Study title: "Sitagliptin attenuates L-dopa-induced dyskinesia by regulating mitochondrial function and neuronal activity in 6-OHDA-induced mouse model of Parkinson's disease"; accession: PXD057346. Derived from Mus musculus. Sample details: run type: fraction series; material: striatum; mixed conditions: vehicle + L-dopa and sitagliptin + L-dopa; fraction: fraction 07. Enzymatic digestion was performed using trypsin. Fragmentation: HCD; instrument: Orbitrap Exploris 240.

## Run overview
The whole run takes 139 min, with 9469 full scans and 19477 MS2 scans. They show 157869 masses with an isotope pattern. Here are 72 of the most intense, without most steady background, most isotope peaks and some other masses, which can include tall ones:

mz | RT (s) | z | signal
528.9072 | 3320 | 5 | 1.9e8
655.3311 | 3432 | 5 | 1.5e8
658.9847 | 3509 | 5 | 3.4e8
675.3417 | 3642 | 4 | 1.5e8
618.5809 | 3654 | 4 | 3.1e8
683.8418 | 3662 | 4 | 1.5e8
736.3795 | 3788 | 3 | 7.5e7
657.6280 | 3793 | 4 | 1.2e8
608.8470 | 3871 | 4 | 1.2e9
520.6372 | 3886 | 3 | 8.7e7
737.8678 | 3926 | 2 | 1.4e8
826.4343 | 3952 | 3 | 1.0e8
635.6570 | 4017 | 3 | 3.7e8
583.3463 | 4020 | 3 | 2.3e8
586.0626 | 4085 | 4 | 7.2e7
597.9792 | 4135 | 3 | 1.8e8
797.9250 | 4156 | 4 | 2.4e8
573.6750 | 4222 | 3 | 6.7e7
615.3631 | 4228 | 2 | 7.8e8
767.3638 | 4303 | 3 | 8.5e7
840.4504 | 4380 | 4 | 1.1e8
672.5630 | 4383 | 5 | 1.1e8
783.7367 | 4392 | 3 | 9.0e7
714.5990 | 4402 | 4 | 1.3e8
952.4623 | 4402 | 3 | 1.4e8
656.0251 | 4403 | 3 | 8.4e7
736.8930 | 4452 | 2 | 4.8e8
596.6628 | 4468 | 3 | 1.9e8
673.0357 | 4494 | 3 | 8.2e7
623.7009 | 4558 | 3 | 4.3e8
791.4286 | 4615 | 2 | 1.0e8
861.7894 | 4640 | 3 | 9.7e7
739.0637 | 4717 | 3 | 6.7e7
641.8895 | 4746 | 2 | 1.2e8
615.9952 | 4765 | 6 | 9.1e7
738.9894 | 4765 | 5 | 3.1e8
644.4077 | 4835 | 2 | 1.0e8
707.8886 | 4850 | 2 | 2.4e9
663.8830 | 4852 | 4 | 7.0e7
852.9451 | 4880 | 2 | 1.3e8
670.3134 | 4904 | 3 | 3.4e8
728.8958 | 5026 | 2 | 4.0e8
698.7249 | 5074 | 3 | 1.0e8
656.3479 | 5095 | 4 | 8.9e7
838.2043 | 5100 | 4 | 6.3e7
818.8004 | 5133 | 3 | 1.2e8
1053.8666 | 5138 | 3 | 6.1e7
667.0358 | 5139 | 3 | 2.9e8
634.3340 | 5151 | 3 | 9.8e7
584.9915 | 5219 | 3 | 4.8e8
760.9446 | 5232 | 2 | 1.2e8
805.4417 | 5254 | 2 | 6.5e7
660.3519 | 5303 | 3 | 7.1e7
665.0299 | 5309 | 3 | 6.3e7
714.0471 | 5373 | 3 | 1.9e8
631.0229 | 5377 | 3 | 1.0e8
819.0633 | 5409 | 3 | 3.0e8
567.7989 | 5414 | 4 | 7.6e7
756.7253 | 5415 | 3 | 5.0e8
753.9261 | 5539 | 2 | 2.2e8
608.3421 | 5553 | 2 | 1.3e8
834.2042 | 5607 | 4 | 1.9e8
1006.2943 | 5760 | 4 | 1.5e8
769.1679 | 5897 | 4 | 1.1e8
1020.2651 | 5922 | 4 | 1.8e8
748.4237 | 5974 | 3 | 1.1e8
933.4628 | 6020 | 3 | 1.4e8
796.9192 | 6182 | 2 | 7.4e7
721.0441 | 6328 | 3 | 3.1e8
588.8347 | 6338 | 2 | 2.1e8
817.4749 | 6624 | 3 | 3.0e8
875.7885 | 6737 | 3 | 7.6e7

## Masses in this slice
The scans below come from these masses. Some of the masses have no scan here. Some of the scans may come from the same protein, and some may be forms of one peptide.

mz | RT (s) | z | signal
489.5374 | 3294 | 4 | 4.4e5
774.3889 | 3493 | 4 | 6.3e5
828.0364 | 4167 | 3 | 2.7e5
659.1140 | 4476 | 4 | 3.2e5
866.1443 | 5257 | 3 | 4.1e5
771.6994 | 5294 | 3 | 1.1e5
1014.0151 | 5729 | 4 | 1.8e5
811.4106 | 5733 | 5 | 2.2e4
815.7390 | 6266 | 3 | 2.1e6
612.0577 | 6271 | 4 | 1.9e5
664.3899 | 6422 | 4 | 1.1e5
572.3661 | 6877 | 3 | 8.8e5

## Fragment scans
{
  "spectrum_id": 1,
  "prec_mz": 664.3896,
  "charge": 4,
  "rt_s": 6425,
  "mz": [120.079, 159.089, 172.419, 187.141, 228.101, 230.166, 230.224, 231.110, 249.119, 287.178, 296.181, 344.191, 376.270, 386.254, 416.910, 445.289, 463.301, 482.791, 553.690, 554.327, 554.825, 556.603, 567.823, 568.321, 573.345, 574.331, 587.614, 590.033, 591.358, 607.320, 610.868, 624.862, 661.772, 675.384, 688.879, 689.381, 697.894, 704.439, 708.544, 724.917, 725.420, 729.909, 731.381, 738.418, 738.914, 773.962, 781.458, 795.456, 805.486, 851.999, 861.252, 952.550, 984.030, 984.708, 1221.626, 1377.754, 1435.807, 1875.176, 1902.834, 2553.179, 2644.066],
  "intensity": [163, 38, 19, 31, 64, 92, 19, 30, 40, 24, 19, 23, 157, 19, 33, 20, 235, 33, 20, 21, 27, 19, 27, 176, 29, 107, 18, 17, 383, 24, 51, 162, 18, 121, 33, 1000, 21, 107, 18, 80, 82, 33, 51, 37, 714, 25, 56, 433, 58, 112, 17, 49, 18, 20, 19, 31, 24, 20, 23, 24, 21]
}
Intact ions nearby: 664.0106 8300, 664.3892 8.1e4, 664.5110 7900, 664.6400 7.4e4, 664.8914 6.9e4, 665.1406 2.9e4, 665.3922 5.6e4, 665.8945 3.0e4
Peak assignments:
120.079 → imm(F)
230.166 → whole tag
231.110 → internal FT-H2O
249.119 → internal FT
287.178 → y3-H2O(2+)
296.181 → y3(2+)
376.270 → y1
445.289 → y2-H2O
463.301 → y2
482.791 → b4(2+)
568.321 → b6(2+)
573.345 → y3-H2O
574.331 → y3-NH3
591.358 → y3
607.320 → b3
624.862 → b7(2+)
689.381 → b8(2+)
704.439 → y4
729.909 → b9-H2O(2+)
738.914 → b9(2+)
795.456 → b10(2+)
805.486 → y5
851.999 → b11(2+)
952.550 → y6
1377.754 → b8
Peptide matches: {"[+229.1629]-FTEK[+229.1629]GNLEVLLFTIQSK[+229.1629]": 0.99}

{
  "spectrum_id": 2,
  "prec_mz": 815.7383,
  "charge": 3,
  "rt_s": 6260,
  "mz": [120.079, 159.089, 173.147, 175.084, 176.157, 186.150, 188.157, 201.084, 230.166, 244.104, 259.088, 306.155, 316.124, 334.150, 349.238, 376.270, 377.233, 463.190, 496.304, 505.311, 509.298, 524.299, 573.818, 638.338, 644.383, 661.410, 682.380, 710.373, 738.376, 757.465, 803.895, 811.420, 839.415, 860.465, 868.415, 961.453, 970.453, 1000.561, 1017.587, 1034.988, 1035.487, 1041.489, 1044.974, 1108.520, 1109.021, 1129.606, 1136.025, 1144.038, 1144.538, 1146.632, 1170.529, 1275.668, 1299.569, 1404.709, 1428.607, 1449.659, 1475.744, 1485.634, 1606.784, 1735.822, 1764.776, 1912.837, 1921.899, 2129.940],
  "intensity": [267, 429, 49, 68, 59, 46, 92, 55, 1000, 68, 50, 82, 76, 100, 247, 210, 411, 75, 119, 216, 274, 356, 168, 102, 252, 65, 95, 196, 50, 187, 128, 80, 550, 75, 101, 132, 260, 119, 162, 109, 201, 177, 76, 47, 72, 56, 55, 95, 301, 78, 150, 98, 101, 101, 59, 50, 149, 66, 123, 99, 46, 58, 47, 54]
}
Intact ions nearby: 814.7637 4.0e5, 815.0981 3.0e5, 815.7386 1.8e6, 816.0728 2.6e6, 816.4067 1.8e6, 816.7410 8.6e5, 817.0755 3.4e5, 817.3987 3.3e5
Peak assignments:
120.079 → imm(F)
159.089 → imm(W)
201.084 → internal AE
230.166 → whole tag
244.104 → internal GW
259.088 → internal EE
306.155 → internal FW-CO
316.124 → internal WE
334.150 → internal FW
349.238 → a1
376.270 → y1
377.233 → b1
463.190 → internal FWE
496.304 → a2
505.311 → y2
509.298 → y6(2+)
524.299 → b2
573.818 → y7(2+)
638.338 → y8(2+)
644.383 → y3-NH3
661.410 → y3
682.380 → a3
710.373 → b3
738.376 → y10(2+)
757.465 → y4-NH3
803.895 → y11(2+)
811.420 → a4
839.415 → b4
868.415 → y12(2+)
961.453 → y13(2+)
970.453 → b5
1000.561 → y6-NH3
1017.587 → y6
1034.988 → y14(2+)
1035.487 → y14(2+) iso1
1041.489 → b6
1129.606 → y7-NH3
1146.632 → y7
1170.529 → b7
1275.668 → y8
1299.569 → b8
1404.709 → y9
1428.607 → b9
1475.744 → y10
1485.634 → b10
1606.784 → y11
1735.822 → y12
1921.899 → y13
Peptide matches: {"[+229.1629]-FFWEMAEEEGWIREK[+229.1629]": 0.99}

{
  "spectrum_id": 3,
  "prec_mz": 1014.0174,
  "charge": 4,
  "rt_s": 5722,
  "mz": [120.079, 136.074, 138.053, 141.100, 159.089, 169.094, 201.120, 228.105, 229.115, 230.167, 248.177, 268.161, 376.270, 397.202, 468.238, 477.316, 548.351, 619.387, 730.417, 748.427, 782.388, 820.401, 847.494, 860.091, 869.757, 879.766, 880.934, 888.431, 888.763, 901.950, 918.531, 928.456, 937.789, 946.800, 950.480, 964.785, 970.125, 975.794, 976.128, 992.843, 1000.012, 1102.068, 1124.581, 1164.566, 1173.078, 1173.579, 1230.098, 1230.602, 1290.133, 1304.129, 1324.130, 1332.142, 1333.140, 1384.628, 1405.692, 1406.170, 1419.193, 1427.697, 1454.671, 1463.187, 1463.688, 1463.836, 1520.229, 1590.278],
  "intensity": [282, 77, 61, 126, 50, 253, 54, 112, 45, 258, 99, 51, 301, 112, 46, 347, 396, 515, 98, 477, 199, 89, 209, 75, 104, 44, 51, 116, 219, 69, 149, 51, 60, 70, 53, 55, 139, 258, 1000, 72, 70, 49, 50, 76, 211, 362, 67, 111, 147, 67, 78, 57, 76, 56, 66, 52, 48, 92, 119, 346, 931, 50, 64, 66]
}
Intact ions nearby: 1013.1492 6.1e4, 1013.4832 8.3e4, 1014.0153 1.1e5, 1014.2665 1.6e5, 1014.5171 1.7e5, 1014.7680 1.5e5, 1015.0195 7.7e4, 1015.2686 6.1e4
Peak assignments:
120.079 → imm(F)
141.100 → internal PA-CO
159.089 → imm(W)
169.094 → internal PA
201.120 → internal LS
229.115 → internal DL
230.167 → whole tag
268.161 → internal PAV
376.270 → y1
397.202 → internal DLPA
468.238 → internal PAVEA
477.316 → y2
548.351 → y3
619.387 → y4
730.417 → y5-H2O
748.427 → y5
782.388 → b18(3+)
820.401 → b19(3+)
847.494 → y6
888.431 → b21(3+)
888.763 → b21(3+) iso1
901.950 → b13(2+)
918.531 → y7
975.794 → b23(3+)
1164.566 → b18-NH3(2+)
1173.078 → b18(2+)
1173.579 → b18(2+) iso1
1230.098 → b19(2+)
1230.602 → b19(2+) iso1
1332.142 → b21(2+)
1454.671 → b23-NH3(2+)
1463.187 → b23(2+)
1463.688 → b23(2+) iso1
Peptide matches: {"[+229.1629]-AAMRETWLSENQRLVSQDNFGFDLPAVEAATK[+229.1629]": 0.90}

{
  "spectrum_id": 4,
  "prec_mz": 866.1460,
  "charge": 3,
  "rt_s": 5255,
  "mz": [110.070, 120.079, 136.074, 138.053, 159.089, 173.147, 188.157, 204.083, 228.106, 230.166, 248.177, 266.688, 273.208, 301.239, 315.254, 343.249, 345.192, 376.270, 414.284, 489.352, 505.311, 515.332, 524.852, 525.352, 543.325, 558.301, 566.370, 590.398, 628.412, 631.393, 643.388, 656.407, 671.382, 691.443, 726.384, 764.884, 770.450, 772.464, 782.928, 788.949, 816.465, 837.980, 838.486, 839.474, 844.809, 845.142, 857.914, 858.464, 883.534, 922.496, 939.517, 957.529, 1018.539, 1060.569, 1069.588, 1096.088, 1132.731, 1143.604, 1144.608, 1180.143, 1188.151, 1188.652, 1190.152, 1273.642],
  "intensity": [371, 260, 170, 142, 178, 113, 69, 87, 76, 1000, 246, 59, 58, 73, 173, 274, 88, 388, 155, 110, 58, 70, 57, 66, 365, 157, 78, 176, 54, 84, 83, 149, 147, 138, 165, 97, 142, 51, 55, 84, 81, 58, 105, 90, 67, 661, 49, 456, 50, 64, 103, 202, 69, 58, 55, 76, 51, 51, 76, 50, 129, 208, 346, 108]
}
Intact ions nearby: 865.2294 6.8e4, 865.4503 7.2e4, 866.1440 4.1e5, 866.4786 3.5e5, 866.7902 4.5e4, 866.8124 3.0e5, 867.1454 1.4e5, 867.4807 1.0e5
Peak assignments:
159.089 → imm(W)
230.166 → whole tag
315.254 → a1
343.249 → b1
376.270 → y1
414.284 → b2
489.352 → y2
515.332 → a3
524.852 → y5(2+)
525.352 → y5(2+) iso1
543.325 → b3
590.398 → y3
628.412 → a4
656.407 → b4
691.443 → y4
844.809 → precursor-CH4SO(3+)
858.464 → b6
939.517 → b7-H2O
957.529 → b7
1018.539 → y13-H2O(2+)
1143.604 → b8
Peptide matches: {"[+229.1629]-LAEISDVWEEM[+15.9949]K[+229.1629]TTLK[+229.1629]": 0.99}

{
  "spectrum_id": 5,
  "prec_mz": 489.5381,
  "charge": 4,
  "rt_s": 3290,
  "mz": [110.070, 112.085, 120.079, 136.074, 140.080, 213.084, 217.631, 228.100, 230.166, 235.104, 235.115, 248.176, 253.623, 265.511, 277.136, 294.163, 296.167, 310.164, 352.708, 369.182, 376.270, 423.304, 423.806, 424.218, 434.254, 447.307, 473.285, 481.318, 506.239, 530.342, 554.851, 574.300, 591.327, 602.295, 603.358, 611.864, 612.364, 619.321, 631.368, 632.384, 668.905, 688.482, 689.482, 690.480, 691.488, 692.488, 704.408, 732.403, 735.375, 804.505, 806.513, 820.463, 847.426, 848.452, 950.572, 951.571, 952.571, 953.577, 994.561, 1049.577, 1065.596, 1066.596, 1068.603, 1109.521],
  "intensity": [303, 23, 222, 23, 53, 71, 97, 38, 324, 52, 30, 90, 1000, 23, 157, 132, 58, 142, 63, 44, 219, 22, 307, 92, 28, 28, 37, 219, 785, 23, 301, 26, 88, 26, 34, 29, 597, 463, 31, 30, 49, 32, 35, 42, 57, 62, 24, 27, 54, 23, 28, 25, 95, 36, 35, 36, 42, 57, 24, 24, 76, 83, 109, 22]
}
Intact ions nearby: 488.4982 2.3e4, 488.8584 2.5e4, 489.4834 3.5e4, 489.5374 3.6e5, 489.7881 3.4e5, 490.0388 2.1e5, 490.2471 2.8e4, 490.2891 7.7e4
Peak assignments:
110.070 → imm(H)
112.085 → imm(R-NH3)
120.079 → imm(F)
213.084 → internal PD
230.166 → whole tag
253.623 → b4(2+)
277.136 → b2-NH3
294.163 → b2
310.164 → b5(2+)
369.182 → internal RPD
376.270 → y1
423.806 → y3(2+)
424.218 → b7(2+)
473.285 → internal DK[+229.1629]
481.318 → y4(2+)
506.239 → b4
554.851 → y5(2+)
591.327 → a5
602.295 → b5-NH3
603.358 → y6-H2O(2+)
612.364 → y6(2+)
619.321 → b5
668.905 → y7(2+)
704.408 → a6
732.403 → b6
735.375 → internal DFDK[+229.1629]
847.426 → b7
1109.521 → b9
Peptide matches: {"HRPDLIDFDK[+229.1629]LK[+229.1629]": 0.99}

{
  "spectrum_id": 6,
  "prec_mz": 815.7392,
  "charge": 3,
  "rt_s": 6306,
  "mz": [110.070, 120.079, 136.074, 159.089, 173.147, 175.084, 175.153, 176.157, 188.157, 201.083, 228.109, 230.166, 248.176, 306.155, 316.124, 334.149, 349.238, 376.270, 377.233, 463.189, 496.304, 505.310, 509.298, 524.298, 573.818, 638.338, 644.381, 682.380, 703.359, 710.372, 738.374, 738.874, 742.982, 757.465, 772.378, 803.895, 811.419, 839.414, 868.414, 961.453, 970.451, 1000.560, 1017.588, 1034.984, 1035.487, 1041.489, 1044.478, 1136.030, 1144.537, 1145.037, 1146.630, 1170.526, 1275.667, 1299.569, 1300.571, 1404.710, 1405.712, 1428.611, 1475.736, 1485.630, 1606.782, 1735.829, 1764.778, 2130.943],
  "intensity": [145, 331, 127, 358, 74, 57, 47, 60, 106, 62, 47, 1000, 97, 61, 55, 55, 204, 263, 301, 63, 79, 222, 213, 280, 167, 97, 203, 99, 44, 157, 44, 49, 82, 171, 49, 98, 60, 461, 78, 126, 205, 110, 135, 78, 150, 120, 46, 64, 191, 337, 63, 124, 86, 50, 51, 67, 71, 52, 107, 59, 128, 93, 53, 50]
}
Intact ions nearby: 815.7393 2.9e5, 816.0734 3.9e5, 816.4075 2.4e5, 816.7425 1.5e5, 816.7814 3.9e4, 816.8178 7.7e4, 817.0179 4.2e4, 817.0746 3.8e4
The same precursor as scan 2. Recurring here: scan 2's y10, y10(2+), y11, y11(2+), y12, y12(2+), y13(2+) and y14(2+).
Peak assignments:
120.079 → imm(F)
159.089 → imm(W)
201.083 → internal AE
230.166 → whole tag
306.155 → internal FW-CO
316.124 → internal WE
334.149 → internal FW
349.238 → a1
376.270 → y1
377.233 → b1
463.189 → internal FWE
496.304 → a2
505.310 → y2
509.298 → y6(2+)
524.298 → b2
573.818 → y7(2+)
638.338 → y8(2+)
644.381 → y3-NH3
682.380 → a3
710.372 → b3
738.374 → y10(2+)
738.874 → y10(2+) iso1
757.465 → y4-NH3
803.895 → y11(2+)
811.419 → a4
839.414 → b4
868.414 → y12(2+)
961.453 → y13(2+)
970.451 → b5
1000.560 → y6-NH3
1017.588 → y6
1034.984 → y14(2+)
1035.487 → y14(2+) iso1
1041.489 → b6
1146.630 → y7
1170.526 → b7
1275.667 → y8
1299.569 → b8
1300.571 → b8 iso1
1404.710 → y9
1405.712 → y9 iso1
1428.611 → b9
1475.736 → y10
1485.630 → b10
1606.782 → y11
1735.829 → y12
Peptide matches: {"[+229.1629]-FFWEMAEEEGWIREK[+229.1629]": 0.99}

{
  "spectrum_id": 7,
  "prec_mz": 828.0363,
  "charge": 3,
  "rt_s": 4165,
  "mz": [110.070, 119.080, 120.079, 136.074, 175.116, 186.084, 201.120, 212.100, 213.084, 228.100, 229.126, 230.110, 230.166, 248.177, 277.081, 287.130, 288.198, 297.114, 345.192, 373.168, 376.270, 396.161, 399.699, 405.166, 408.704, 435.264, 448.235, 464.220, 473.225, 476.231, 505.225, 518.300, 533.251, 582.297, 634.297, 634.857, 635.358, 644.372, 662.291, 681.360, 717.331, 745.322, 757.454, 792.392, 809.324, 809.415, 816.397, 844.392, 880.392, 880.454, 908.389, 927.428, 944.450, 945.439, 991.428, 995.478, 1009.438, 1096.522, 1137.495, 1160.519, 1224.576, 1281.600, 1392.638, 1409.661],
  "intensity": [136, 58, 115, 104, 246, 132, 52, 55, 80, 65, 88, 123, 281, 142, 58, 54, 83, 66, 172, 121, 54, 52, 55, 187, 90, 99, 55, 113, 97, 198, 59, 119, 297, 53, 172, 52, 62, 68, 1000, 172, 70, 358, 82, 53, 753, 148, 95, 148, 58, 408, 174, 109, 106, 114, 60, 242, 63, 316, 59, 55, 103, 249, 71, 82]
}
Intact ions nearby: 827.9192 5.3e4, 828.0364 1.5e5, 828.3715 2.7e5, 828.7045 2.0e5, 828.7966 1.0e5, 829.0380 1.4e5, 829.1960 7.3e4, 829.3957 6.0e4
Peak assignments:
120.079 → imm(F)
136.074 → imm(Y)
175.116 → y1
186.084 → internal QG
201.120 → internal VT
212.100 → internal TQ-H2O
230.110 → internal TQ
230.166 → whole tag
277.081 → internal EM[+15.9949]
287.130 → internal TQG
288.198 → y2
345.192 → b1
435.264 → y3
448.235 → a2
464.220 → y7-NH3(2+)
476.231 → b2
518.300 → y4-CH4SO
533.251 → b3
582.297 → y4
634.297 → a4
662.291 → b4
681.360 → y5-CH4SO
745.322 → b5-CH4SO
809.324 → b5
809.415 → y6-CH4SO
844.392 → b6-CH4SO
880.392 → a6
880.454 → y7-CH4SO
908.389 → b6
927.428 → y7-NH3
944.450 → y7
945.439 → b7-CH4SO
991.428 → b7-H2O
995.478 → y8-CH4SO
1009.438 → b7
1096.522 → y9-CH4SO
1137.495 → b8
1160.519 → y9
1224.576 → y10-CH4SO
1281.600 → y11-CH4SO
1409.661 → y12-CH4SO
Peptide matches: {"[+229.1629]-DMGEM[+15.9949]VTQGQTDAQYM[+15.9949]FLR": 0.98}

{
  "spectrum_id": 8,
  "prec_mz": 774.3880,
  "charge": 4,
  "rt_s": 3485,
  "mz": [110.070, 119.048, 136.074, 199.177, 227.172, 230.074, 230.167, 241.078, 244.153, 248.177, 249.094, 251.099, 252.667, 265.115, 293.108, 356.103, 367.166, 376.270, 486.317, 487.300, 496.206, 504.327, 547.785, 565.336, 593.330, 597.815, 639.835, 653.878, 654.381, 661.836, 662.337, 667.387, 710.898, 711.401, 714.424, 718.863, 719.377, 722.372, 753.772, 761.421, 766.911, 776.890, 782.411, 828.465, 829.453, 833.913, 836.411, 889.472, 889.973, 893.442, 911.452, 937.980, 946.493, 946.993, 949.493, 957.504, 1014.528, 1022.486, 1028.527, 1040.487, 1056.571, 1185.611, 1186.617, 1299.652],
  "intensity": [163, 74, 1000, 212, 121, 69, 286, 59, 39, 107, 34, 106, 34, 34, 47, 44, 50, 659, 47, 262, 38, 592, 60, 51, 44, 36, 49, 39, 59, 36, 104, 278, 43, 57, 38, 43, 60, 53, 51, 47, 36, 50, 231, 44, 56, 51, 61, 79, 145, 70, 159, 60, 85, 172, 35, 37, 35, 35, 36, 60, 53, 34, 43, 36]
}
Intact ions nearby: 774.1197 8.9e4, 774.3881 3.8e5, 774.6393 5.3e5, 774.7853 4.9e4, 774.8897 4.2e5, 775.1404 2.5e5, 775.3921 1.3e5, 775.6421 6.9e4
Peak assignments:
110.070 → imm(H)
136.074 → imm(Y)
199.177 → a2
227.172 → b2
230.074 → internal DN
230.167 → whole tag
244.153 → y2-NH3(2+)
252.667 → y2(2+)
265.115 → internal YE-CO
293.108 → internal YE
367.166 → internal TQH
376.270 → y1
486.317 → y2-H2O
487.300 → y2-NH3
496.206 → internal TQHE
504.327 → y2
565.336 → a5
593.330 → b5
653.878 → b9(2+)
654.381 → b9(2+) iso1
667.387 → y3
710.898 → b10(2+)
711.401 → b10(2+) iso1
714.424 → internal ENIK[+229.1629]
722.372 → b6
766.911 → b11-NH3(2+)
782.411 → y4
836.411 → b7
889.472 → b13(2+)
889.973 → b13(2+) iso1
893.442 → y5-H2O
911.452 → y5
937.980 → b14-NH3(2+)
946.493 → b14(2+)
946.993 → b14(2+) iso1
949.493 → b8
1022.486 → y6-H2O
1040.487 → y6
Peptide matches: {"LLTQHENIK[+229.1629]NEIDNYEEDYQK[+229.1629]": 0.99}

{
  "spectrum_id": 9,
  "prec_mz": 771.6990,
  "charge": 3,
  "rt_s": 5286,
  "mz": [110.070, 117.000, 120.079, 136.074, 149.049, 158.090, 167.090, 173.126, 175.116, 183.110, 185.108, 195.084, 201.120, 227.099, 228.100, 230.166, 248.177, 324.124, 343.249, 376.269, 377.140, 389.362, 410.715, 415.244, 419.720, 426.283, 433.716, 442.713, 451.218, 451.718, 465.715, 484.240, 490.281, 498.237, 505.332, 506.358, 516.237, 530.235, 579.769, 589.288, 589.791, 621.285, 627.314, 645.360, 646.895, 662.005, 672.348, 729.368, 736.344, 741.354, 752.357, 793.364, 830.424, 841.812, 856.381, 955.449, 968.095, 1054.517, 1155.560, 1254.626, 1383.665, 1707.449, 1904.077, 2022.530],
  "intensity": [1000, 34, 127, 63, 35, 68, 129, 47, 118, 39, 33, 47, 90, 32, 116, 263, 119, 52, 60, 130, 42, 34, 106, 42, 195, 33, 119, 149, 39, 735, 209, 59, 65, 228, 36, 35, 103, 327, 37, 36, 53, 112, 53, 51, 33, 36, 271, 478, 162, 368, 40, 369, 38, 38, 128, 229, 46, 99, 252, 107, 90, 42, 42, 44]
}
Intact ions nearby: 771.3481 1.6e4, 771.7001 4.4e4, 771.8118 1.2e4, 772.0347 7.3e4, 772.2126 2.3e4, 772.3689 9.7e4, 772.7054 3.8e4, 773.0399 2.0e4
Peak assignments:
110.070 → imm(H)
120.079 → imm(F)
158.090 → y1-NH3
167.090 → internal GH-CO
173.126 → internal VT-CO
175.116 → y1
183.110 → internal VT-H2O
195.084 → internal GH
201.120 → internal VT
230.166 → whole tag
324.124 → internal GHE
343.249 → b1
377.140 → internal DNF
426.283 → b2-CH4SO
465.715 → b6(2+)
490.281 → b2
530.235 → b7(2+)
579.769 → b8(2+)
621.285 → b9-H2O(2+)
627.314 → y5
672.348 → b4-CH4SO
729.368 → b5-CH4SO
736.344 → b4
741.354 → y6
752.357 → y13-NH3(2+)
793.364 → b5
856.381 → y7
955.449 → y8
1054.517 → y9
1155.560 → y10
1254.626 → y11
1383.665 → y12
Peptide matches: {"[+229.1629]-LM[+15.9949]MDGHEVTVVDNFFTGR": 0.98}

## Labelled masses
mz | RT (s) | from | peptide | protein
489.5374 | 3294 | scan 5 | HRPDLIDFDK[+229.1629]LK[+229.1629] | Sptbn1 (or a close relative)
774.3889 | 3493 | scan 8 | LLTQHENIK[+229.1629]NEIDNYEEDYQK[+229.1629] | Sptbn1
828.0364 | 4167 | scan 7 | [+229.1629]-DMGEM[+15.9949]VTQGQTDAQYM[+15.9949]FLR | Sptbn1
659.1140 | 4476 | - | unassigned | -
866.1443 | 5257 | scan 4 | [+229.1629]-LAEISDVWEEM[+15.9949]K[+229.1629]TTLK[+229.1629] | Sptbn1
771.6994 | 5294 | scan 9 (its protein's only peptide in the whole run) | [+229.1629]-LM[+15.9949]MDGHEVTVVDNFFTGR | Uxs1 (rests on one peptide)
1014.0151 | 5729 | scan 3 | [+229.1629]-AAMRETWLSENQRLVSQDNFGFDLPAVEAATK[+229.1629] | Sptbn1
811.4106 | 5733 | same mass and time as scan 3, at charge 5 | [+229.1629]-AAMRETWLSENQRLVSQDNFGFDLPAVEAATK[+229.1629] | Sptbn1
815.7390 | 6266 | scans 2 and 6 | [+229.1629]-FFWEMAEEEGWIREK[+229.1629] | Sptbn1
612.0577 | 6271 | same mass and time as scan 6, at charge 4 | [+229.1629]-FFWEMAEEEGWIREK[+229.1629] | Sptbn1
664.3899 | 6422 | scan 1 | [+229.1629]-FTEK[+229.1629]GNLEVLLFTIQSK[+229.1629] | Sptbn1
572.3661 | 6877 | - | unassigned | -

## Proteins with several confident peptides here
- Scans 1, 2, 3, 4, 5, 6, 7 and 8: 7 peptides of Spectrin beta chain, non-erythrocytic 1 (Sptbn1, Q62261). These scans cover residues 215-226, 356-372, 431-462, 643-657, 1037-1052, 1100-1120 and 1123-1141 of its 2363 residues. 1 of the peptides could also come from a close relative.